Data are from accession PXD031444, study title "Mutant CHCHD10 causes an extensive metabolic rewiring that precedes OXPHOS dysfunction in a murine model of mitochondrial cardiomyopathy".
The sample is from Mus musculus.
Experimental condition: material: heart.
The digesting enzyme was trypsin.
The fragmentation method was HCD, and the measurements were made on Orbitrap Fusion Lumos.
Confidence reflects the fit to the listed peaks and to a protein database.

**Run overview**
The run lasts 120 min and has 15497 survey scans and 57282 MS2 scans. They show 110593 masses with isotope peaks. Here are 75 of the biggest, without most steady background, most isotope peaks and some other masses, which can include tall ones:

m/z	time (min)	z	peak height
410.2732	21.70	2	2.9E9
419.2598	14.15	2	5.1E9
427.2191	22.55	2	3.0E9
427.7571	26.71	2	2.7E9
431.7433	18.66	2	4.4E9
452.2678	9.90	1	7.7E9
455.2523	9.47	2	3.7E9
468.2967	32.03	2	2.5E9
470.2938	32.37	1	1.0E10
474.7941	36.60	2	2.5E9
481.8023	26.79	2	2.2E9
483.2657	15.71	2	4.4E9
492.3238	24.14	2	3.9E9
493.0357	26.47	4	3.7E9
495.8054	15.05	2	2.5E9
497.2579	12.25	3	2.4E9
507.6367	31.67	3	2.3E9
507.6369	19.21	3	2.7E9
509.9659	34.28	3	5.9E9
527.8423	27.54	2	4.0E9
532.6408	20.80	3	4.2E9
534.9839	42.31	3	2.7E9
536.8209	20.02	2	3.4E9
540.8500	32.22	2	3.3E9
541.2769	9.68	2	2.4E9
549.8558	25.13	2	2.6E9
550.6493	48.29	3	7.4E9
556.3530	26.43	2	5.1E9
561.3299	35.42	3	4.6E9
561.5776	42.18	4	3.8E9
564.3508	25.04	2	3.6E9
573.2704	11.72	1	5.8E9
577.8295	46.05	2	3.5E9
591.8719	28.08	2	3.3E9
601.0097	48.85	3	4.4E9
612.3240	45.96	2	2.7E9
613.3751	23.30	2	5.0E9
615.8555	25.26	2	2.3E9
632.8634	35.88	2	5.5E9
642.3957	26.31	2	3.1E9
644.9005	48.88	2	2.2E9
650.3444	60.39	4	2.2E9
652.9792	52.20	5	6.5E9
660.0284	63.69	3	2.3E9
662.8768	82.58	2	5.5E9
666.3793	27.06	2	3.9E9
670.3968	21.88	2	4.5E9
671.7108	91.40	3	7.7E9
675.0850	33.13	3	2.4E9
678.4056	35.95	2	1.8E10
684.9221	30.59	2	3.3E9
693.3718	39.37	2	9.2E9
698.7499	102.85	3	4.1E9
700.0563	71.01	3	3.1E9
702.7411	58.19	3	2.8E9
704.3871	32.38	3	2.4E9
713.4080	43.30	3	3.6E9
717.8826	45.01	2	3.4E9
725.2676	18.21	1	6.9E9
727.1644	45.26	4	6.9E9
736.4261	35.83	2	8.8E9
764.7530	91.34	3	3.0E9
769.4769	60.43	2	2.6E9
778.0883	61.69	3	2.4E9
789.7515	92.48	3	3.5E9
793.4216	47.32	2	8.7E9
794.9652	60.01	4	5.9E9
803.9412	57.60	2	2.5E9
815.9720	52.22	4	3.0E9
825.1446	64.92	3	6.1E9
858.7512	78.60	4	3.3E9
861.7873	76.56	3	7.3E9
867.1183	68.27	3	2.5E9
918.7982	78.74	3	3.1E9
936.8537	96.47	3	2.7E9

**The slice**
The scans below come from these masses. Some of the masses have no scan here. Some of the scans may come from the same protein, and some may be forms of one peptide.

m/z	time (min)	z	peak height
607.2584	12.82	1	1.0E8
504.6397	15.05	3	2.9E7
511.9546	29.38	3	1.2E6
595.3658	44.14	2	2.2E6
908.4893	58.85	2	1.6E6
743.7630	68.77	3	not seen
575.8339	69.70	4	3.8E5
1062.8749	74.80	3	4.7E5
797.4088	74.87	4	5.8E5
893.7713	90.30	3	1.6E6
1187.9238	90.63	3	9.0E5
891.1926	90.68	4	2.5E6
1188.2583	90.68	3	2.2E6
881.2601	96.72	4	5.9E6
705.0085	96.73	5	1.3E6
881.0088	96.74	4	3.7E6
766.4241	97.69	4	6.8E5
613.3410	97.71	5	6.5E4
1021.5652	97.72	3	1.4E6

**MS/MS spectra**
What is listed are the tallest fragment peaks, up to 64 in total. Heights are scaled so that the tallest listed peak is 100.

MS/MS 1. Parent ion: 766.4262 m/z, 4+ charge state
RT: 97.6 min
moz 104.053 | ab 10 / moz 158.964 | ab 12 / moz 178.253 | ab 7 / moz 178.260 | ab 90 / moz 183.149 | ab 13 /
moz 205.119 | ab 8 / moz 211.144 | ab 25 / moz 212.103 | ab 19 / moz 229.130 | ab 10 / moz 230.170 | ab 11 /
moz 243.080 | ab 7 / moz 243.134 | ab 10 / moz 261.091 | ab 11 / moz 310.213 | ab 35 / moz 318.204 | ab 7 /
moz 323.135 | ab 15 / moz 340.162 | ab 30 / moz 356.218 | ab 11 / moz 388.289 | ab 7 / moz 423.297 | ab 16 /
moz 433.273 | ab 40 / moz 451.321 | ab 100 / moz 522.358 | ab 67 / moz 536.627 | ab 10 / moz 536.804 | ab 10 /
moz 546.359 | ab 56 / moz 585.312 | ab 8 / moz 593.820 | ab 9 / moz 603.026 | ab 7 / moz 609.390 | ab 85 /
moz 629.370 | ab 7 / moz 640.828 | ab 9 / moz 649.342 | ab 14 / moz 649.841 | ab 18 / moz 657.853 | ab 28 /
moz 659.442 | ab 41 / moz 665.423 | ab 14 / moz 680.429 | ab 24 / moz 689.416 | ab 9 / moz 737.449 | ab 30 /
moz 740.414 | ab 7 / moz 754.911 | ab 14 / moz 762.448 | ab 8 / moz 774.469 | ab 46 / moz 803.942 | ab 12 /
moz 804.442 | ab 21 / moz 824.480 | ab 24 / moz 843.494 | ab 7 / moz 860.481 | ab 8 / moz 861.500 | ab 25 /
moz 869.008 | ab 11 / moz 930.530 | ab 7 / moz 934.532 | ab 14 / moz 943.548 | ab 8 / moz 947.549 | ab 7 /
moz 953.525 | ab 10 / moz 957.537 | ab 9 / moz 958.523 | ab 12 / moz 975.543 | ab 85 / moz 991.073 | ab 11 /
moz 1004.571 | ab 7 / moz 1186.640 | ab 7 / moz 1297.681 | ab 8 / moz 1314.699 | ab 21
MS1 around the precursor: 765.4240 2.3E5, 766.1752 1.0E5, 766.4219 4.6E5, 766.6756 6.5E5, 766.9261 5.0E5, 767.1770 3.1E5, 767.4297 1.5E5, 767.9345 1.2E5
Proposed sequence: (+304.21)-QLIDSNPNQPLVILEMESGASAK(+304.21), probability 99%
Protein: Alanine--tRNA ligase, cytoplasmic (Aars1, Q8BGQ7)
Peak labels:
- 451.321: y1+
- 522.358: y2+
- 609.390: y3+
- 680.429: y4+
- 737.449: y5+
- 824.480: y6+
- 953.525: y7+
- 433.273: b1+
- 546.359: b2+
- 659.442: b3+
- 774.469: b4+
- 861.500: b5+
- 975.543: b6+
- 1186.640: b8+
- 1314.699: b9+
- 843.494: b5-H2O+
- 957.537: b6-H2O+
- 958.523: b6-NH3+
- 1297.681: b9-NH3+
- 947.549: a6+
- 183.149: PL-CO internal
- 211.144: PL internal
- 212.103: NP internal
- 243.080: EM-H2O internal
- 243.134: LE internal
- 261.091: EM internal
- 310.213: PLV internal
- 340.162: PNQ internal
- 356.218: ILE internal
- 423.297: PLVI internal
- 665.423: PLVILE internal
- 104.053: M immonium

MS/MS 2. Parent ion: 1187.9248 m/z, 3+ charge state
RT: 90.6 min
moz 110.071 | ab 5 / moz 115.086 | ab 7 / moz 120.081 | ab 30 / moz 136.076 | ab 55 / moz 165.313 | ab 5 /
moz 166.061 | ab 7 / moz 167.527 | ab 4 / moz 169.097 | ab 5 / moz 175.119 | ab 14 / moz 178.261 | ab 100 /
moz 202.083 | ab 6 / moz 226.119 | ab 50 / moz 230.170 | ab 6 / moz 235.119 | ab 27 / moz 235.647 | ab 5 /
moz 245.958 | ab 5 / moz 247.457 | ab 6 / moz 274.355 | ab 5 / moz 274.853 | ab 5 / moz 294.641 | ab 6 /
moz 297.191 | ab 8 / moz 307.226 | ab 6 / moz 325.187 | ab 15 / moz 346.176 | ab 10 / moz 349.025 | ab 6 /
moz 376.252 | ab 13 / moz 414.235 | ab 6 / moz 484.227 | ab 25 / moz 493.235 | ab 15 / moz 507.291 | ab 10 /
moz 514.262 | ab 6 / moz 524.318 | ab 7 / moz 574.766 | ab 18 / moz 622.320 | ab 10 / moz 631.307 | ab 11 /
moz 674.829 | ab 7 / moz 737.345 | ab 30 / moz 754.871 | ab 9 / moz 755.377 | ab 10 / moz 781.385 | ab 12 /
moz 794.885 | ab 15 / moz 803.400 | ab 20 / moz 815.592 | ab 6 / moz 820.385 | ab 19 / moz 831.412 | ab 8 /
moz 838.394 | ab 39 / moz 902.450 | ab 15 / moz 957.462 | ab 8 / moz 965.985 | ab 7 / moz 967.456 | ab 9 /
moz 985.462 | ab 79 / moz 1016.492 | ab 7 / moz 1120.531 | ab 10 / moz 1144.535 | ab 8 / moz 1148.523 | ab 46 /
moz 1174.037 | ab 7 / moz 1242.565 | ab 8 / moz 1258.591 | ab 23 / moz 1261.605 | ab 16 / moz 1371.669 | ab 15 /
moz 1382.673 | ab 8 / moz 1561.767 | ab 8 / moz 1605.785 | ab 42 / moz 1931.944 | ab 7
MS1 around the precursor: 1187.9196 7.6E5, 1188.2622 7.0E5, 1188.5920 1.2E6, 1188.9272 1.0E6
Proposed sequence: (+304.21)-AMDDTFYLSNVAPQVPHLNQNAWNNLER, probability 99%
Protein: Endonuclease G, mitochondrial (Endog, O08600)
Peak labels:
- 175.119: y1+
- 831.412: y6+
- 902.450: y7+
- 1016.492: y8+
- 1144.535: y9+
- 1258.591: y10+
- 1371.669: y11+
- 754.871: y12++
- 1605.785: y13+
- 803.400: y13++
- 376.252: b1+
- 507.291: b2+
- 622.320: b3+
- 737.345: b4+
- 838.394: b5+
- 985.462: b6+
- 1148.523: b7+
- 1261.605: b8+
- 1561.767: b11+
- 514.262: y4-NH3+
- 794.885: y13-NH3++
- 820.385: b5-H2O+
- 967.456: b6-H2O+
- 957.462: a6+
- 1120.531: a7+
- 169.097: AP internal
- 202.083: SN internal
- 226.119: PQ internal
- 235.119: PH internal
- 325.187: PQV internal
- 414.235: LSNV internal
- 110.071: H immonium
- 120.081: F immonium
- 136.076: Y immonium
- 755.377: y12++ isotope

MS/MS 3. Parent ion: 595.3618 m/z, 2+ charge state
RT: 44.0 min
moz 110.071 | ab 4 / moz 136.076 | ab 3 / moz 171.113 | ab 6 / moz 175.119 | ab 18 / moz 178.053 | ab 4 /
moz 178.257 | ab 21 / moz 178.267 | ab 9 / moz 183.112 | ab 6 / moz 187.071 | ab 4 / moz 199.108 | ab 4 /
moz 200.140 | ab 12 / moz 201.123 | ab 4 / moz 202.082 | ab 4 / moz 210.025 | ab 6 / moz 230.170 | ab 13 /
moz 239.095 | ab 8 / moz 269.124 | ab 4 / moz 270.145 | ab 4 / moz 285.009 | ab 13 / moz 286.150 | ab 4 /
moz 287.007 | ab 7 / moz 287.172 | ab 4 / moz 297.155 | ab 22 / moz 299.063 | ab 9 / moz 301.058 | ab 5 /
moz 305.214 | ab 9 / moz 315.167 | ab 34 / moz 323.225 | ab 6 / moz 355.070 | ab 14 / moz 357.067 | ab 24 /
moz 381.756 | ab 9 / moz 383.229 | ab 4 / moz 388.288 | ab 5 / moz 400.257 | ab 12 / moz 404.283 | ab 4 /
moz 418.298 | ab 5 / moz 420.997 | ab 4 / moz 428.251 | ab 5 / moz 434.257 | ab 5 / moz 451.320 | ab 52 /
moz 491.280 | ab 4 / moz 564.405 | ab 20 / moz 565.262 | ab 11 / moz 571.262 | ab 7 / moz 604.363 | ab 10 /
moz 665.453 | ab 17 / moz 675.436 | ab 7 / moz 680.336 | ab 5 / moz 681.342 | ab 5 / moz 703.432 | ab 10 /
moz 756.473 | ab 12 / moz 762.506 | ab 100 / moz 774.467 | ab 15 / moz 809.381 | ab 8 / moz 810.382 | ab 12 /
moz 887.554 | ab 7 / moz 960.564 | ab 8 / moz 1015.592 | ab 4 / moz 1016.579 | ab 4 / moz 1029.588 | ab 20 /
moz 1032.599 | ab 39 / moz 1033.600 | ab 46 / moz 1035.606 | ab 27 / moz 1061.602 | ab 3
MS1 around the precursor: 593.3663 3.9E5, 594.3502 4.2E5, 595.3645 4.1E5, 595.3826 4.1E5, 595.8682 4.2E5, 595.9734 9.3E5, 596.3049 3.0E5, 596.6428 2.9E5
Proposed sequence: (+304.21)-EGLVALQR, probability 90%
Protein: Lipopolysaccharide-binding protein (Lbp, Q61805)
Peak labels:
- 175.119: y1+
- 756.473: y7+
- 434.257: b1+
- 491.280: b2+
- 604.363: b3+
- 703.432: b4+
- 774.467: b5+
- 887.554: b6+
- 286.150: y2-NH3+
- 675.436: a4+
- 305.214: tag ion

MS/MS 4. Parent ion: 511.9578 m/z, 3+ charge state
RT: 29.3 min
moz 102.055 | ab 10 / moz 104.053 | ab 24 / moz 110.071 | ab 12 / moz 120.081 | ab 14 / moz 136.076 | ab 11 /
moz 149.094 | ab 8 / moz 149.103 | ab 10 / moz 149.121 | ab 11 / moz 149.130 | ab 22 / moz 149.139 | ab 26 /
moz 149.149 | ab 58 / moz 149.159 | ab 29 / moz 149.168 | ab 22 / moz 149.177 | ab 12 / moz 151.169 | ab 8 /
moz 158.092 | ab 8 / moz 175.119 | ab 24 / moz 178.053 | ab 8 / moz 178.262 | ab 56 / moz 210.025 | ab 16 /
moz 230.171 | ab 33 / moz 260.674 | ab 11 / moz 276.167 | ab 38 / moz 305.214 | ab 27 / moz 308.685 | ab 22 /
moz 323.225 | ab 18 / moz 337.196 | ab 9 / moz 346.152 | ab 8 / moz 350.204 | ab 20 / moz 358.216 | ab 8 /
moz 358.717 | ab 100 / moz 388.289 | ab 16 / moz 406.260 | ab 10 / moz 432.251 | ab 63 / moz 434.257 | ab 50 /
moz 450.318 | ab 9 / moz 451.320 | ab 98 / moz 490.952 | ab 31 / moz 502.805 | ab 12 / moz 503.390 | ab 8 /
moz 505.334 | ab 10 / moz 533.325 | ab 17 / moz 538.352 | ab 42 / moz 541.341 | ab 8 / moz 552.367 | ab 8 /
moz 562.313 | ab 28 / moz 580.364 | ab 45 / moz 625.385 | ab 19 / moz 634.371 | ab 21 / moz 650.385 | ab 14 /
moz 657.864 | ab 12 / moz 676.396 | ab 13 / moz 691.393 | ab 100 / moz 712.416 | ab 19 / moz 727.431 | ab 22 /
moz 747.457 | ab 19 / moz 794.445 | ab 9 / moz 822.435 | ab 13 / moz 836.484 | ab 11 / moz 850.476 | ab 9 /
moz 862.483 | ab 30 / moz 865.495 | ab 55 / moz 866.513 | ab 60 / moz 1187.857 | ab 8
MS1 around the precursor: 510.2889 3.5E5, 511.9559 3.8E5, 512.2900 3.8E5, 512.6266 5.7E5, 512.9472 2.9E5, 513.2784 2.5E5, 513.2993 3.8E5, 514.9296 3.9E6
Proposed sequence: (+304.21)-EVTGMSSSK(+304.21), probability 90%
Protein: Translation initiation factor eIF2B subunit delta (Eif2b4, Q61749)
Peak labels:
- 451.320: y1+
- 538.352: y2+
- 625.385: y3+
- 712.416: y4+
- 434.257: b1+
- 533.325: b2+
- 634.371: b3+
- 691.393: b4+
- 822.435: b5+
- 260.674: y2-H2O++
- 406.260: a1+
- 505.334: a2+
- 794.445: a5+
- 102.055: E immonium
- 104.053: M immonium
- 305.214: tag ion

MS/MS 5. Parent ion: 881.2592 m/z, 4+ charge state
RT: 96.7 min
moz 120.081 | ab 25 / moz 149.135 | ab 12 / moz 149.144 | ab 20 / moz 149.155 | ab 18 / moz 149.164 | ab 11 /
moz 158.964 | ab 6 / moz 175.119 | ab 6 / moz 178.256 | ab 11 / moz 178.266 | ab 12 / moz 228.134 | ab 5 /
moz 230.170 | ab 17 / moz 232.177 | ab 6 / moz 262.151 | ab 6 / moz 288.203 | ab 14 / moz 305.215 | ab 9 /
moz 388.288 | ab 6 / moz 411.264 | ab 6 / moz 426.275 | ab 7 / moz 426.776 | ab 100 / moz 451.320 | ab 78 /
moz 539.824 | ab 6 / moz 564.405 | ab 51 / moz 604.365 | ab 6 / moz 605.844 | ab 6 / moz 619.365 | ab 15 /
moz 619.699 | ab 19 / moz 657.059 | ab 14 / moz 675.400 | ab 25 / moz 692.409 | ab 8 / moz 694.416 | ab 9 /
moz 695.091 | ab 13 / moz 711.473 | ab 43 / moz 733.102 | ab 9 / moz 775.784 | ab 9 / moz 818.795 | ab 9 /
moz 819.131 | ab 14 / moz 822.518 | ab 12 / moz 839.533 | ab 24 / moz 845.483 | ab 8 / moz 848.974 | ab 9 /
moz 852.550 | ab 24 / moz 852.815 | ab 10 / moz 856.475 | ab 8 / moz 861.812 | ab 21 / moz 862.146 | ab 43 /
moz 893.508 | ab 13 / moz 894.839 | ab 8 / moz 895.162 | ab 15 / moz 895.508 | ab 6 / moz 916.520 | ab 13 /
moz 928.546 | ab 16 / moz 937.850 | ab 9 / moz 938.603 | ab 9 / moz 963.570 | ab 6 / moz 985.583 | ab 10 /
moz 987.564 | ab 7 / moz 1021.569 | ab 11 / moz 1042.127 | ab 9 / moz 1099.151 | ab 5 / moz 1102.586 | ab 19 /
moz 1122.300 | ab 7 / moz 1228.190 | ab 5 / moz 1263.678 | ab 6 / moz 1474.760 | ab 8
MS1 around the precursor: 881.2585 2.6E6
Proposed sequence: (+304.21)-K(+304.21)DPEMVK(+304.21)DIINEEEVQFLK(+304.21) at M+1, probability 55%; alternatively (+304.21)-K(+304.21)DPEMVK(+304.21)DIIN(+0.98)EEEVQFLK(+304.21), probability 45%
The 1 Da shift has two readings: isotope or deamidation.
Protein: Alanine--tRNA ligase, cytoplasmic (Aars1, Q8BGQ7)
Peak labels for the leading candidate:
- 451.320: y1+
- 564.405: y2+
- 711.473: y3+
- 839.533: y4+
- 938.603: y5+
- 852.550: b2+
- 426.776: b2++
- 539.824: b4++
- 928.546: b8++
- 619.365: b8+++
- 657.059: b9+++
- 775.784: b12+++
- 818.795: b13+++
- 861.812: b14+++
- 894.839: b15+++
- 228.134: IN internal
- 120.081: F immonium
- 305.215: tag ion
- 619.699: b8+++ isotope
- 819.131: b13+++ isotope
- 862.146: b14+++ isotope

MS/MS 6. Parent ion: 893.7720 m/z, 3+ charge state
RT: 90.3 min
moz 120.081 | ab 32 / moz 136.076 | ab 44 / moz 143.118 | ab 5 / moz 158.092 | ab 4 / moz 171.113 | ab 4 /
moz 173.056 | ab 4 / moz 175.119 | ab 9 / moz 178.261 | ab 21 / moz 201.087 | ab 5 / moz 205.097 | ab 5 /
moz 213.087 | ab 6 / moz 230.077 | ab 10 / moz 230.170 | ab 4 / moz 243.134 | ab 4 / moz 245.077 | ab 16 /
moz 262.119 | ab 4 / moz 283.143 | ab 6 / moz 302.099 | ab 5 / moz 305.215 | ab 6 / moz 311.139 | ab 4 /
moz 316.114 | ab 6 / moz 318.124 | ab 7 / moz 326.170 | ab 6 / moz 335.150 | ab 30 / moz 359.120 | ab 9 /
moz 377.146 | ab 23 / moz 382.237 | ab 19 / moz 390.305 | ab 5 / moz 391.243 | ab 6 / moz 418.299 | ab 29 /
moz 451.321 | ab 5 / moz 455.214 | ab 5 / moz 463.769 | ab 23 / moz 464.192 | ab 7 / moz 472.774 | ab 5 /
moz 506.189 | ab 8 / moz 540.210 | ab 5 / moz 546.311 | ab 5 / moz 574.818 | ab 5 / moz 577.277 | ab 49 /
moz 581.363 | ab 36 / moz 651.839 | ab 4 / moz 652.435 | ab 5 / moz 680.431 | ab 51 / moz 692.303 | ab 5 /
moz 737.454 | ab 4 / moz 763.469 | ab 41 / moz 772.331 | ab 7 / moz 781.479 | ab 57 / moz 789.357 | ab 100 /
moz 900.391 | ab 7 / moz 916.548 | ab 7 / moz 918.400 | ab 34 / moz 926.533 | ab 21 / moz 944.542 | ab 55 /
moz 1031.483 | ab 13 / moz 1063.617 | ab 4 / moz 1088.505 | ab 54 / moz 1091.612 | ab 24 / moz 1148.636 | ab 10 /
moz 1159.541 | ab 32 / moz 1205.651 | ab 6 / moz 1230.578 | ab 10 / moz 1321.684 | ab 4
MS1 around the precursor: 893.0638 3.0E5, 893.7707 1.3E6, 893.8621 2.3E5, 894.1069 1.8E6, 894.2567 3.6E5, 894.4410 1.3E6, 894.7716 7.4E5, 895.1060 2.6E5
Proposed sequence: (+304.21)-LYVTYFGGDEAAGLEPDLEC(+57.02)R, probability 99%
Protein: Alanine--tRNA ligase, cytoplasmic (Aars1, Q8BGQ7)
Peak labels:
- 175.119: y1+
- 335.150: y2+
- 464.192: y3+
- 577.277: y4+
- 692.303: y5+
- 789.357: y6+
- 918.400: y7+
- 1031.483: y8+
- 1088.505: y9+
- 1159.541: y10+
- 1230.578: y11+
- 418.299: b1+
- 581.363: b2+
- 680.431: b3+
- 781.479: b4+
- 944.542: b5+
- 1091.612: b6+
- 1148.636: b7+
- 1205.651: b8+
- 158.092: y1-NH3+
- 318.124: y2-NH3+
- 772.331: y6-NH3+
- 900.391: y7-H2O+
- 763.469: b4-H2O+
- 926.533: b5-H2O+
- 390.305: a1+
- 652.435: a3+
- 916.548: a5+
- 1063.617: a6+
- 143.118: GL-CO internal
- 171.113: GL internal
- 173.056: GD internal
- 201.087: EA internal
- 205.097: FG internal
- 213.087: PD internal
- 230.077: GGD internal
- 243.134: LE internal
- 245.077: DE internal
- 262.119: FGG internal
- 283.143: YF-CO internal
- 302.099: GDE internal
- 311.139: YF internal
- 316.114: DEA internal
- 326.170: PDL internal
- 359.120: GGDE internal
- 377.146: FGGD internal
- 455.214: LEPD internal
- 120.081: F immonium
- 136.076: Y immonium
- 305.215: tag ion

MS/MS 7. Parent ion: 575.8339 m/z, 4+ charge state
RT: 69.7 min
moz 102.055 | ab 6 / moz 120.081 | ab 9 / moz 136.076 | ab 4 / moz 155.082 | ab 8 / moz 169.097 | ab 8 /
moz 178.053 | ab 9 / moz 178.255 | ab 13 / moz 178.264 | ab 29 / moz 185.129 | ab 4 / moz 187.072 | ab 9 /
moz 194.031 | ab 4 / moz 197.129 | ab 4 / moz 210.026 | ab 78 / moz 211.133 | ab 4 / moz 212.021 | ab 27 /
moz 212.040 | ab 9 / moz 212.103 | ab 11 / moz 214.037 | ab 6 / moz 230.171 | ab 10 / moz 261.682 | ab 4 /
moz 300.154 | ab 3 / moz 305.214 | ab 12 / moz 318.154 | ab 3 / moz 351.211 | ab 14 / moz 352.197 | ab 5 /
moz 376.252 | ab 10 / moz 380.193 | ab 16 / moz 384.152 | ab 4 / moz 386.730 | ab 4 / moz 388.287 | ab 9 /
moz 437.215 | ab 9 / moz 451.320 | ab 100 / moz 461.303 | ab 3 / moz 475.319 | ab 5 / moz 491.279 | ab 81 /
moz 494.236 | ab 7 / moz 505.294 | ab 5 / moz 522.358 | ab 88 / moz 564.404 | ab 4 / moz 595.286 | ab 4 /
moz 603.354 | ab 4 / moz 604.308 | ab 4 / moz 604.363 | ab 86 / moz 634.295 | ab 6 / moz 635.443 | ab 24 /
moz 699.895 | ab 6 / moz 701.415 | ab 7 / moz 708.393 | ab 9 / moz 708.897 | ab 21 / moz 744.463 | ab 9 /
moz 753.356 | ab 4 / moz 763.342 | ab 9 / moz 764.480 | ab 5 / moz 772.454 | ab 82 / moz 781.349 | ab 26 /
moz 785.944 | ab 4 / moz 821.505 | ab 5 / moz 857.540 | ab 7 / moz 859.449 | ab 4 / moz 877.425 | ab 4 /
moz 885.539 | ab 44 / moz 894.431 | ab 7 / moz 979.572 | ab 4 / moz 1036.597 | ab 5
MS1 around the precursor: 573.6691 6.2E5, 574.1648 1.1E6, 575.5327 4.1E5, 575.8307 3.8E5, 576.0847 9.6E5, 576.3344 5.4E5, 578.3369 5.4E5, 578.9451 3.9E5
Proposed sequence: (+304.21)-ADLPALPGGPAGGTGELAK(+304.21), probability 99%
Protein: Endonuclease G, mitochondrial (Endog, O08600)
Peak labels:
- 451.320: y1+
- 522.358: y2+
- 261.682: y2++
- 635.443: y3+
- 764.480: y4+
- 821.505: y5+
- 979.572: y7+
- 1036.597: y8+
- 708.393: y13++
- 376.252: b1+
- 491.279: b2+
- 604.363: b3+
- 701.415: b4+
- 772.454: b5+
- 885.539: b6+
- 744.463: a5+
- 857.540: a6+
- 155.082: PG internal
- 169.097: PA internal
- 185.129: AL internal
- 187.072: GE internal
- 212.103: PGG internal
- 300.154: GEL internal
- 380.193: PGGPA internal
- 437.215: PGGPAG internal
- 102.055: E immonium
- 305.214: tag ion

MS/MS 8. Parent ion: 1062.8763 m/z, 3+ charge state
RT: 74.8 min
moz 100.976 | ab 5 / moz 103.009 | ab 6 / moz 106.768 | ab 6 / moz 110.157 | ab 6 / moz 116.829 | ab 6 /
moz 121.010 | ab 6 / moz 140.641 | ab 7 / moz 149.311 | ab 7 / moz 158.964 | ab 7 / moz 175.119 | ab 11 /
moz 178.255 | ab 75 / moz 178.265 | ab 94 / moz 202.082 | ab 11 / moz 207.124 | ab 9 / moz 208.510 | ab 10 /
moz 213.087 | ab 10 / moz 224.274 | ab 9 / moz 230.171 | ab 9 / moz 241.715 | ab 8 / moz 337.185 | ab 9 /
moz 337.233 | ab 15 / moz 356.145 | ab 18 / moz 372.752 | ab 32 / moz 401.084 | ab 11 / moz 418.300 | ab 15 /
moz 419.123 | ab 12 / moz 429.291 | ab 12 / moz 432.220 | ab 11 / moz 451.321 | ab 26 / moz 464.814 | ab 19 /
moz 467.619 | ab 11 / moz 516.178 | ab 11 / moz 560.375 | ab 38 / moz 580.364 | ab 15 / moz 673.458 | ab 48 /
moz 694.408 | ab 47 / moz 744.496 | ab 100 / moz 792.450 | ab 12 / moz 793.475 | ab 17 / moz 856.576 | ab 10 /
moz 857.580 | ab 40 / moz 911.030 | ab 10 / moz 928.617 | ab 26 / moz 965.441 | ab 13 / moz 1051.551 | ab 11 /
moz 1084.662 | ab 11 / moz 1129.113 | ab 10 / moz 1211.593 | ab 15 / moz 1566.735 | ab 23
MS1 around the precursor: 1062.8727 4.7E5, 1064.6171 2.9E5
Proposed sequence: (+304.21)-LAALALASSENSSTPEEC(+57.02)EEVNEK(+304.21), probability 99%
Protein: Nucleolar protein 56 (Nop56, Q9D6Z1)
Peak labels:
- 451.321: y1+
- 580.364: y2+
- 694.408: y3+
- 793.475: y4+
- 1211.593: y7+
- 1566.735: y10+
- 418.300: b1+
- 560.375: b3+
- 673.458: b4+
- 744.496: b5+
- 857.580: b6+
- 928.617: b7+
- 1084.662: b9-H2O+
- 202.082: NS internal
- 356.145: PEE internal
- 419.123: EEC(+57.02) internal
- 516.178: PEEC(+57.02) internal

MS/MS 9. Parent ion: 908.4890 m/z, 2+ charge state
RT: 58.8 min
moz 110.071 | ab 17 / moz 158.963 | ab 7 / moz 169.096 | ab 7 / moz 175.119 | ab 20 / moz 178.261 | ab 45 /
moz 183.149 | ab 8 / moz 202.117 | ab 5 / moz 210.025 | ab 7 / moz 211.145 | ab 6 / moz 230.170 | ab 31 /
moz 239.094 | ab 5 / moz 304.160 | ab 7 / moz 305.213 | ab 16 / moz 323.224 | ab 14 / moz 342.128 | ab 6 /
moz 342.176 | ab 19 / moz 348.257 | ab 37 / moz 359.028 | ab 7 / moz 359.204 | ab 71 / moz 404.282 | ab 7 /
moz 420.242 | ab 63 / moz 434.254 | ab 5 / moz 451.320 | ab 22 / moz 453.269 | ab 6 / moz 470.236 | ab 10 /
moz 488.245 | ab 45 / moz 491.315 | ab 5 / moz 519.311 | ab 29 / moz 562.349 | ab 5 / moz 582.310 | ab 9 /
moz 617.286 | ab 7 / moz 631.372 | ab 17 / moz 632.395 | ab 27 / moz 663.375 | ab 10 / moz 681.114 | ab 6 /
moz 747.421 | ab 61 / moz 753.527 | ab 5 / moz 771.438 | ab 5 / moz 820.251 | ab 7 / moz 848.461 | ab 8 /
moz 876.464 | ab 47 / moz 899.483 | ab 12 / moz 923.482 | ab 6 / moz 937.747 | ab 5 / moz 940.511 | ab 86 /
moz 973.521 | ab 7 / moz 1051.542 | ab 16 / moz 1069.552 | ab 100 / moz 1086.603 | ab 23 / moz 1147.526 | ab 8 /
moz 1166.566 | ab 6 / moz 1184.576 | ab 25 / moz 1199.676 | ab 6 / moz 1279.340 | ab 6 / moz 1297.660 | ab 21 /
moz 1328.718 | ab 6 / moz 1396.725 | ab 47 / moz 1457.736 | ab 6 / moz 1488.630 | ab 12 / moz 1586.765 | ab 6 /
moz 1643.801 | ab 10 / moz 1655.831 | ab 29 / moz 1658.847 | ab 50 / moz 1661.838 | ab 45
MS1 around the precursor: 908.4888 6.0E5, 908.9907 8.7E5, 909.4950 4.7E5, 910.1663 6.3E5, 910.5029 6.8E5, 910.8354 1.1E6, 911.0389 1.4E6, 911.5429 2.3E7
Proposed sequence: (+304.21)-DVIDEPIIEEPSR, probability 99%
Protein: Double-strand-break repair protein rad21 homolog (Rad21, Q61550)
Peak labels:
- 175.119: y1+
- 359.204: y3+
- 488.245: y4+
- 617.286: y5+
- 940.511: y8+
- 1069.552: y9+
- 1184.576: y10+
- 1297.660: y11+
- 1396.725: y12+
- 420.242: b1+
- 519.311: b2+
- 632.395: b3+
- 747.421: b4+
- 876.464: b5+
- 973.521: b6+
- 1086.603: b7+
- 1199.676: b8+
- 1328.718: b9+
- 342.176: y3-NH3+
- 470.236: y4-H2O+
- 923.482: y8-NH3+
- 1051.542: y9-H2O+
- 1166.566: y10-H2O+
- 491.315: a2+
- 899.483: prec-H2O++
- 183.149: PI-CO internal
- 211.145: PI internal
- 342.128: DEP internal
- 453.269: EPII internal
- 582.310: PIIEE internal
- 305.213: tag ion

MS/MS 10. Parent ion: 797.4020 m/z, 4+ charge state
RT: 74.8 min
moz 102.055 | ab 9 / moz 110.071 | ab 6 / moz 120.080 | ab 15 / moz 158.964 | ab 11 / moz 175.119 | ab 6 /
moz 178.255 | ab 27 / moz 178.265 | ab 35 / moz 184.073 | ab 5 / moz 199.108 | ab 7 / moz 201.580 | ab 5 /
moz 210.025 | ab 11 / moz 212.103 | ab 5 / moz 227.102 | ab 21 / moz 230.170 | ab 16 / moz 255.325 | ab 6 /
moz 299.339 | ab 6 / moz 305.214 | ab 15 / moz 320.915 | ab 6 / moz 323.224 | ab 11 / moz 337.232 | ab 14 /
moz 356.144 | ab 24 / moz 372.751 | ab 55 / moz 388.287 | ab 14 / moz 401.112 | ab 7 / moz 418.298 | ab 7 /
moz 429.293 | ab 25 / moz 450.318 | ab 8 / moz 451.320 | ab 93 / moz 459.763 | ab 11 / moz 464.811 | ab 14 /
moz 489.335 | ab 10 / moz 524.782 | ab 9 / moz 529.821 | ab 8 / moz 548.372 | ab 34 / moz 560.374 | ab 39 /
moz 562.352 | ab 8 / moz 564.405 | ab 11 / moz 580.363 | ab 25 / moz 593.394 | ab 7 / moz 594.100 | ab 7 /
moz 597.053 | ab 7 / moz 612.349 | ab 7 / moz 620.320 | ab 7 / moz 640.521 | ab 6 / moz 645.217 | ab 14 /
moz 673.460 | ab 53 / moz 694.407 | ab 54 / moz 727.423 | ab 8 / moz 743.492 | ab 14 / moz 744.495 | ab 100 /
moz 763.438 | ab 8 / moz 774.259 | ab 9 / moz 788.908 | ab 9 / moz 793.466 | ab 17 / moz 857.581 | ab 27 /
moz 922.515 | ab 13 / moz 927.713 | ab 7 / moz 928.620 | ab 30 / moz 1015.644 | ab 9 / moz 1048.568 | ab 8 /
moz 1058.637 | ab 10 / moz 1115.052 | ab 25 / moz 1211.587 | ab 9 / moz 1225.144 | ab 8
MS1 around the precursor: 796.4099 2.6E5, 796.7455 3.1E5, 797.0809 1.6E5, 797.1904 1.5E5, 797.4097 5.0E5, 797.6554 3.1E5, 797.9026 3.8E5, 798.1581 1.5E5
Same neutral mass as scan 8, in a different charge state and at about the same time. The peaks in common include scan 8's b5+, b6+, b7+, y1+, y2+, y3+, y4+ and y7+.
Proposed sequence: (+304.21)-LAALALASSENSSTPEEC(+57.02)EEVNEK(+304.21), probability 90%
Protein: Nucleolar protein 56 (Nop56, Q9D6Z1)
Peak labels:
- 451.320: y1+
- 580.363: y2+
- 694.407: y3+
- 793.466: y4+
- 922.515: y5+
- 1211.587: y7+
- 418.298: b1+
- 489.335: b2+
- 560.374: b3+
- 673.460: b4+
- 744.495: b5+
- 857.581: b6+
- 928.620: b7+
- 1015.644: b8+
- 562.352: y2-H2O+
- 199.108: TP internal
- 227.102: PE internal
- 356.144: PEE internal
- 645.217: PEEC(+57.02)E internal
- 774.259: PEEC(+57.02)EE internal
- 102.055: E immonium
- 305.214: tag ion

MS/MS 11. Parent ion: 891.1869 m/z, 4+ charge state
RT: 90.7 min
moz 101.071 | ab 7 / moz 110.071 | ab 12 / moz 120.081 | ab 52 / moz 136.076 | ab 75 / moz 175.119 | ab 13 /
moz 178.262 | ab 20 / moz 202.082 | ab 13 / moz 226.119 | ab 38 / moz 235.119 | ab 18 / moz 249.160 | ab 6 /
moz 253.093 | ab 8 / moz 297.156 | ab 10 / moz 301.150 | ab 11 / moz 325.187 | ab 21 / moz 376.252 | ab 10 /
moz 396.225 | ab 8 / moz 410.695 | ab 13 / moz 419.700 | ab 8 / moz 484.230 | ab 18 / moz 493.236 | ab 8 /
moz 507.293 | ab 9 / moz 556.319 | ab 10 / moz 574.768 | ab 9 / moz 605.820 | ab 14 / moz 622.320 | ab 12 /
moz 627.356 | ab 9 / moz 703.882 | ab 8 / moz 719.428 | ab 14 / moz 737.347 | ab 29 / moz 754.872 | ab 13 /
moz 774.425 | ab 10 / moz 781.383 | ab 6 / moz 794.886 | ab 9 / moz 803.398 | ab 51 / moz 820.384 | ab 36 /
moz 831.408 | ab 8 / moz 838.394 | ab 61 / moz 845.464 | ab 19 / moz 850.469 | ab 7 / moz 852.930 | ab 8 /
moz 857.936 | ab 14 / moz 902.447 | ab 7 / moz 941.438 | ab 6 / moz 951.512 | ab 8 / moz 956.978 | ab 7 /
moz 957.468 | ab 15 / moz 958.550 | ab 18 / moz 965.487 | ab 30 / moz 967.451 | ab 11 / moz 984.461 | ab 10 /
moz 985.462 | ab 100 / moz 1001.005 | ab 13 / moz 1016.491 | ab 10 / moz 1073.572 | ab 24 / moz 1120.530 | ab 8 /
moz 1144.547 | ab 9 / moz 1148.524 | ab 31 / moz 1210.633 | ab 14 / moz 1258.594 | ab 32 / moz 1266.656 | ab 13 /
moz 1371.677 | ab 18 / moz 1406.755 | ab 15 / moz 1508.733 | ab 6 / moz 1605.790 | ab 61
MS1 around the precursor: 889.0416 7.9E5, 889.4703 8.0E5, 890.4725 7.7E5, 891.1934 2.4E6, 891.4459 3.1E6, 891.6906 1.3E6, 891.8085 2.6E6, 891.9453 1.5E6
The same neutral mass as scan 2, at another charge and at about the same time. Shared peaks include scan 2's y7+, y8+, y9+, y10+, y11+, y12++, y13+ and y13++.
Proposed sequence: (+304.21)-AMDDTFYLSNVAPQVPHLNQNAWNNLER, probability 90%
Protein: Endonuclease G, mitochondrial (Endog, O08600)
Peak labels:
- 175.119: y1+
- 831.408: y6+
- 902.447: y7+
- 1016.491: y8+
- 1144.547: y9+
- 1258.594: y10+
- 1371.677: y11+
- 1508.733: y12+
- 754.872: y12++
- 1605.790: y13+
- 803.398: y13++
- 852.930: y14++
- 965.487: y16++
- 1001.005: y17++
- 376.252: b1+
- 507.293: b2+
- 622.320: b3+
- 737.347: b4+
- 838.394: b5+
- 985.462: b6+
- 1148.524: b7+
- 794.886: y13-NH3++
- 956.978: y16-NH3++
- 820.384: b5-H2O+
- 967.451: b6-H2O+
- 957.468: a6+
- 1120.530: a7+
- 202.082: SN internal
- 226.119: PQ internal
- 235.119: PH internal
- 297.156: APQ internal
- 301.150: SNV internal
- 325.187: PQV internal
- 396.225: VAPQ internal
- 101.071: Q immonium
- 110.071: H immonium
- 120.081: F immonium
- 136.076: Y immonium
Probable second peptide in the scan: (+304.21)-AETLMTVTDPVHDIAFAPNLGR [z=3] - y5+ 556.319, y6+ 627.356, b4+ 719.428, y7+ 774.425, y8+ 845.464, b5+ 850.469, b6+ 951.512, y9+ 958.550, y10+ 1073.572, y11+ 1210.633, b9+ 1266.656, y13+ 1406.755

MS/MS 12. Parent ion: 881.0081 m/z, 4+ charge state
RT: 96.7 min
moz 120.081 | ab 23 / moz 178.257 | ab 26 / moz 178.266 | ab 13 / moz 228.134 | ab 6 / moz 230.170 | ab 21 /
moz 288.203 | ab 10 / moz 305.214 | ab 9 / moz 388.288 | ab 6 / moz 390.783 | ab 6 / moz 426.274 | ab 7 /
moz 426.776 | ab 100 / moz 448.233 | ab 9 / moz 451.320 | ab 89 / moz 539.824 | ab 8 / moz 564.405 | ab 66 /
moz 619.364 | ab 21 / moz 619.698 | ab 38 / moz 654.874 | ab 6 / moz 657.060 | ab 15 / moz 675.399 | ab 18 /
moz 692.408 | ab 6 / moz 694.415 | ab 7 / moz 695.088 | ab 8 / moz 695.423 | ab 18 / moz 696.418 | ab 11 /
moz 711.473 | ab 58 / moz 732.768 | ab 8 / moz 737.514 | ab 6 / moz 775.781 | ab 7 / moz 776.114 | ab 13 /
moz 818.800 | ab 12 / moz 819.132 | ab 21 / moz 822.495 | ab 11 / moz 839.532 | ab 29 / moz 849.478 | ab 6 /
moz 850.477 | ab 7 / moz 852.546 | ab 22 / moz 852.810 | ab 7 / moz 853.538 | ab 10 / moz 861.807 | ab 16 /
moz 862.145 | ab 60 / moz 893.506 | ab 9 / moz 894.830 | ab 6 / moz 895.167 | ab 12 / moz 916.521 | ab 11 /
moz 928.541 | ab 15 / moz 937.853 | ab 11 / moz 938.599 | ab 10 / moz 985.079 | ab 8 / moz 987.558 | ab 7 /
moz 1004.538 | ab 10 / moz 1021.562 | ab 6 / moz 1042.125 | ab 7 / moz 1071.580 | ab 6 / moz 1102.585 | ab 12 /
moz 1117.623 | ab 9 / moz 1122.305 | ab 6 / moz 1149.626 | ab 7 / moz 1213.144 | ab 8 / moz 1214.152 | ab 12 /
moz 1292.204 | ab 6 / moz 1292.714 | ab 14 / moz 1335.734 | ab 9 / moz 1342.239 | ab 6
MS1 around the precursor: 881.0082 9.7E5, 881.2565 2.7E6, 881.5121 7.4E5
Proposed sequence: (+304.21)-K(+304.21)DPEMVK(+304.21)DIINEEEVQFLK(+304.21), probability 99%
Protein: Alanine--tRNA ligase, cytoplasmic (Aars1, Q8BGQ7)
Peak labels:
- 451.320: y1+
- 564.405: y2+
- 711.473: y3+
- 839.532: y4+
- 938.599: y5+
- 737.514: b1+
- 852.546: b2+
- 426.776: b2++
- 539.824: b4++
- 654.874: b6++
- 928.541: b8++
- 619.364: b8+++
- 985.079: b9++
- 657.060: b9+++
- 732.768: b11+++
- 775.781: b12+++
- 818.800: b13+++
- 1292.204: b14++
- 861.807: b14+++
- 894.830: b15+++
- 228.134: IN internal
- 1004.538: PEMVK(+304.21)D internal
- 120.081: F immonium
- 305.214: tag ion
- 619.698: b8+++ isotope
- 776.114: b12+++ isotope
- 819.132: b13+++ isotope
- 895.167: b15+++ isotope
- 1292.714: b14++ isotope

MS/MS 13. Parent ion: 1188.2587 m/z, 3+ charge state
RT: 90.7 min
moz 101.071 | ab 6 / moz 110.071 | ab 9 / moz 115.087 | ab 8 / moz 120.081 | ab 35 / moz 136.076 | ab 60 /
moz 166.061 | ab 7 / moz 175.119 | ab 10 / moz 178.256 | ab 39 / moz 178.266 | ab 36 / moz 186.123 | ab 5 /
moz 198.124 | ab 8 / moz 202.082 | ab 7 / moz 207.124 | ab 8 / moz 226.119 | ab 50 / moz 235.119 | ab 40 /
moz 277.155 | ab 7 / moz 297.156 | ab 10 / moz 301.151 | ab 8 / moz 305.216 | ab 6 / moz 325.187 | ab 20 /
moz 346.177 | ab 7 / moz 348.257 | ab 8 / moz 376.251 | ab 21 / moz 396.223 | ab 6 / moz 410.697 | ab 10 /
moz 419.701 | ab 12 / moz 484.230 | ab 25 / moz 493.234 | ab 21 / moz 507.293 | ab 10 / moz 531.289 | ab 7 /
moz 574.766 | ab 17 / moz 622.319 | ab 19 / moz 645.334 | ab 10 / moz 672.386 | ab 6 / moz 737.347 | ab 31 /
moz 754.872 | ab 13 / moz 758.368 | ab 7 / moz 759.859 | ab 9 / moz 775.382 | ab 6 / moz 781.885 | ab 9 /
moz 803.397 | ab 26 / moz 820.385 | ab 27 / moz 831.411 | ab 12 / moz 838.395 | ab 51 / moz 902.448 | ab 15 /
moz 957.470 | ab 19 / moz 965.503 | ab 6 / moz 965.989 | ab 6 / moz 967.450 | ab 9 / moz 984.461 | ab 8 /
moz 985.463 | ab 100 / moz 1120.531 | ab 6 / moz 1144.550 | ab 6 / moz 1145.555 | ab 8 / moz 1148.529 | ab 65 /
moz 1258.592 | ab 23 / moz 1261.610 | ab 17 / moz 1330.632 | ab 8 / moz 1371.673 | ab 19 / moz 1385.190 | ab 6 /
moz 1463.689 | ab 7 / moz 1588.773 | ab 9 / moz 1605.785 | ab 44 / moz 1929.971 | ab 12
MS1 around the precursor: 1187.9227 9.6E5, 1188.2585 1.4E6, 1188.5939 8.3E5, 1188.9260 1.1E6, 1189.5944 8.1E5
Proposed sequence: (+304.21)-AMDDTFYLSNVAPQVPHLNQNAWNNLER at M+1, probability 95%
Protein: Endonuclease G, mitochondrial (Endog, O08600)
Peak labels:
- 175.119: y1+
- 531.289: y4+
- 645.334: y5+
- 831.411: y6+
- 902.448: y7+
- 1144.550: y9+
- 1258.592: y10+
- 1371.673: y11+
- 754.872: y12++
- 1605.785: y13+
- 803.397: y13++
- 1929.971: y16+
- 376.251: b1+
- 507.293: b2+
- 622.319: b3+
- 737.347: b4+
- 838.395: b5+
- 985.463: b6+
- 1148.529: b7+
- 1261.610: b8+
- 1588.773: y13-NH3+
- 820.385: b5-H2O+
- 967.450: b6-H2O+
- 348.257: a1+
- 957.470: a6+
- 1120.531: a7+
- 198.124: PQ-CO internal
- 202.082: SN internal
- 207.124: PH-CO internal
- 226.119: PQ internal
- 235.119: PH internal
- 277.155: YL internal
- 297.156: APQ internal
- 301.151: SNV internal
- 325.187: PQV internal
- 396.223: VAPQ internal
- 672.386: PQVPHL internal
- 101.071: Q immonium
- 110.071: H immonium
- 120.081: F immonium
- 136.076: Y immonium
- 305.216: tag ion
- 1145.555: y9+ isotope

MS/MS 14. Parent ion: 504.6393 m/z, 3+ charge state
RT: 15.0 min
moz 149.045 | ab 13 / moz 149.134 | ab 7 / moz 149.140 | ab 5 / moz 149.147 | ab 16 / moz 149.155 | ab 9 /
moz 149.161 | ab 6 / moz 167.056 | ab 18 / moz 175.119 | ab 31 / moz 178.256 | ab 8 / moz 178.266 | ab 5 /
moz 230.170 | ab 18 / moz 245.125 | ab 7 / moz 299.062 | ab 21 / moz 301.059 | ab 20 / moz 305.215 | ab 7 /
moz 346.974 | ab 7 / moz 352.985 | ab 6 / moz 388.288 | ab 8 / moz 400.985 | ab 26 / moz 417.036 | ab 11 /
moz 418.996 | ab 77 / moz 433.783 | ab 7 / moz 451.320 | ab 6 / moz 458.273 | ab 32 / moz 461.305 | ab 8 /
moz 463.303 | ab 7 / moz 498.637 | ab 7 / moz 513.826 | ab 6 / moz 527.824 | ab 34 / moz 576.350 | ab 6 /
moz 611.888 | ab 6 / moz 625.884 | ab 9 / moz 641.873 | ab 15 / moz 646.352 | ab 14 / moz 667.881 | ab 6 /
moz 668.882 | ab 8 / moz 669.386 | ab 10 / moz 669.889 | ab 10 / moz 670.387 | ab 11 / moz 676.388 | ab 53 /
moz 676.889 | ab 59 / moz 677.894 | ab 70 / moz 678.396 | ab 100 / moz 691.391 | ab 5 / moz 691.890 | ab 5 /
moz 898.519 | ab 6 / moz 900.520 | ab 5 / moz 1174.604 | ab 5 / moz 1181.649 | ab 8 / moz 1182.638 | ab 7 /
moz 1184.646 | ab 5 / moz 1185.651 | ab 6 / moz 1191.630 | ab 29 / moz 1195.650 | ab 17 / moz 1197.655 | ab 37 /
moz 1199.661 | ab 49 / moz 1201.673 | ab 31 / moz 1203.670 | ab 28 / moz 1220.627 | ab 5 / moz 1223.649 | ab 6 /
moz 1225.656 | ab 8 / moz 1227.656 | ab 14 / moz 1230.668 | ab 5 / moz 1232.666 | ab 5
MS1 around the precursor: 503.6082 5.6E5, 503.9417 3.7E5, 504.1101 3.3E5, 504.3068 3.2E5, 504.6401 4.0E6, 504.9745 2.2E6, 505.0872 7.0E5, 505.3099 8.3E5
Proposed sequence: (+304.21)-TSK(+304.21)EPVSR, probability 90%
Protein: AP-2 complex subunit alpha-1 (Ap2a1, P17426)
Peak labels:
- 175.119: y1+
- 458.273: y4+
- 463.303: b3++
- 527.824: b4++
- 576.350: b5++
- 625.884: b6++
- 245.125: y2-NH3+
- 498.637: prec-H2O+++
- 305.215: tag ion

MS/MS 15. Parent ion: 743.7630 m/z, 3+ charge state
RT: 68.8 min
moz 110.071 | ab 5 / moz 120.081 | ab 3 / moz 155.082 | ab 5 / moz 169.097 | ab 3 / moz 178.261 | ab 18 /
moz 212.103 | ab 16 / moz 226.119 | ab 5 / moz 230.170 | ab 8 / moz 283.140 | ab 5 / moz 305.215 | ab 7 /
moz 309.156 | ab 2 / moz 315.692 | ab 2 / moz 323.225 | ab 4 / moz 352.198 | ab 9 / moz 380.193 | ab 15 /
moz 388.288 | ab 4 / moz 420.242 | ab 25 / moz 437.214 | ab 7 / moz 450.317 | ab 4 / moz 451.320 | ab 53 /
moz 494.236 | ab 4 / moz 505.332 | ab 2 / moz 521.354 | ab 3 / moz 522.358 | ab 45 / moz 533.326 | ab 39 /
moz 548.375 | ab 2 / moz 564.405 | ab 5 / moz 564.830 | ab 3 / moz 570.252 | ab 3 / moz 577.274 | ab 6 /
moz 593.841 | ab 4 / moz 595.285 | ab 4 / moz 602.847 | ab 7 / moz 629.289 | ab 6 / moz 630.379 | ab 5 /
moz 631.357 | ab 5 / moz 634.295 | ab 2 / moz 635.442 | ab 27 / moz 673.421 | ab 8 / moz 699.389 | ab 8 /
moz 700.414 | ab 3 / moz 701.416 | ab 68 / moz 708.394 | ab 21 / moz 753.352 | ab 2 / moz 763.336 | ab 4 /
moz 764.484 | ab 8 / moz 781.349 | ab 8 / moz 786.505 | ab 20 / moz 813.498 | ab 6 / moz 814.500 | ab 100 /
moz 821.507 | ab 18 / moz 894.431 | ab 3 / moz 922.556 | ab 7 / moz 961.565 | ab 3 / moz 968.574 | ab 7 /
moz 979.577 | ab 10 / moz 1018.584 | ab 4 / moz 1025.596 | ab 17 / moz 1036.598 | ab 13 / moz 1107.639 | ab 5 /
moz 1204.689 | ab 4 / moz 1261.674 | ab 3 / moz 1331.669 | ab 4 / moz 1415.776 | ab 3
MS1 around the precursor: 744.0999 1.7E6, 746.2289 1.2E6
Compared with scan 7, the neutral mass is about 71.04 Da lighter. The peaks in common include that scan's y1+, y2+, y3+, y4+, y5+, y7+, y8+ and y13++. Moved by the same mass: that scan's b2+ to 420.242 (b1+ here), b3+ to 533.326 (b2+ here), b4+ to 630.379 (b3+ here), b5+ to 701.416 (b4+ here), b6+ to 814.500 (b5+ here).
Proposed sequence: (+304.21)-DLPALPGGPAGGTGELAK(+304.21), probability 99%
Protein: Endonuclease G, mitochondrial (Endog, O08600)
Peak labels:
- 451.320: y1+
- 522.358: y2+
- 635.442: y3+
- 764.484: y4+
- 821.507: y5+
- 922.556: y6+
- 979.577: y7+
- 1036.598: y8+
- 1107.639: y9+
- 1204.689: y10+
- 602.847: y10++
- 631.357: y11++
- 1415.776: y13+
- 708.394: y13++
- 420.242: b1+
- 533.326: b2+
- 630.379: b3+
- 701.416: b4+
- 814.500: b5+
- 968.574: b7+
- 1025.596: b8+
- 961.565: y7-H2O+
- 1018.584: y8-H2O+
- 593.841: y10-H2O++
- 699.389: y13-H2O++
- 505.332: a2+
- 673.421: a4+
- 786.505: a5+
- 155.082: PG internal
- 169.097: PA internal
- 212.103: PGG internal
- 226.119: GPA internal
- 283.140: GGPA internal
- 309.156: PGGP internal
- 380.193: PGGPA internal
- 437.214: PGGPAG internal
- 305.215: tag ion

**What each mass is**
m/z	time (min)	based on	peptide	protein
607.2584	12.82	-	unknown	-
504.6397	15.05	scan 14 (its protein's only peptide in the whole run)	(+304.21)-TSK(+304.21)EPVSR	Ap2a1 (rests on one peptide)
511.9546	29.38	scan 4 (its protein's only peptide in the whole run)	(+304.21)-EVTGMSSSK(+304.21)	Eif2b4 (rests on one peptide)
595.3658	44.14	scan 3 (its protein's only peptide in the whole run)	(+304.21)-EGLVALQR	Lbp (rests on one peptide)
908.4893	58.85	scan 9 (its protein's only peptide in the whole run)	(+304.21)-DVIDEPIIEEPSR	Rad21 (rests on one peptide)
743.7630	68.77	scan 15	(+304.21)-DLPALPGGPAGGTGELAK(+304.21)	Endog
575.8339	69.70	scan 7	(+304.21)-ADLPALPGGPAGGTGELAK(+304.21)	Endog
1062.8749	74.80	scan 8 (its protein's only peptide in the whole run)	(+304.21)-LAALALASSENSSTPEEC(+57.02)EEVNEK(+304.21)	Nop56 (rests on one peptide)
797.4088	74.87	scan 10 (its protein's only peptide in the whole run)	(+304.21)-LAALALASSENSSTPEEC(+57.02)EEVNEK(+304.21)	Nop56 (rests on one peptide)
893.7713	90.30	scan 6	(+304.21)-LYVTYFGGDEAAGLEPDLEC(+57.02)R	Aars1
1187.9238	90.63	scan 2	(+304.21)-AMDDTFYLSNVAPQVPHLNQNAWNNLER	Endog
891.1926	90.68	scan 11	(+304.21)-AMDDTFYLSNVAPQVPHLNQNAWNNLER	Endog
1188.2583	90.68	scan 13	(+304.21)-AMDDTFYLSNVAPQVPHLNQNAWNNLER at M+1	Endog
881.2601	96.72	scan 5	(+304.21)-K(+304.21)DPEMVK(+304.21)DIINEEEVQFLK(+304.21) at M+1 (uncertain)	Aars1
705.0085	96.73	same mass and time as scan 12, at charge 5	(+304.21)-K(+304.21)DPEMVK(+304.21)DIINEEEVQFLK(+304.21)	Aars1
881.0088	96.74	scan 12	(+304.21)-K(+304.21)DPEMVK(+304.21)DIINEEEVQFLK(+304.21)	Aars1
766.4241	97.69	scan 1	(+304.21)-QLIDSNPNQPLVILEMESGASAK(+304.21)	Aars1
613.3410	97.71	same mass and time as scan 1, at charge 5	(+304.21)-QLIDSNPNQPLVILEMESGASAK(+304.21)	Aars1
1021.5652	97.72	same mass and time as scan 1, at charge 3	(+304.21)-QLIDSNPNQPLVILEMESGASAK(+304.21)	Aars1

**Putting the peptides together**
- Scans 1, 5, 6 and 12: 3 peptides of Alanine--tRNA ligase, cytoplasmic (Aars1, Q8BGQ7). These scans cover residues 133-153, 366-384 and 847-869 of its 968 residues.
- Scans 2, 7, 11, 13 and 15: 3 peptides of Endonuclease G, mitochondrial (Endog, O08600). These scans cover residues 45-63 and 151-178 of its 294 residues.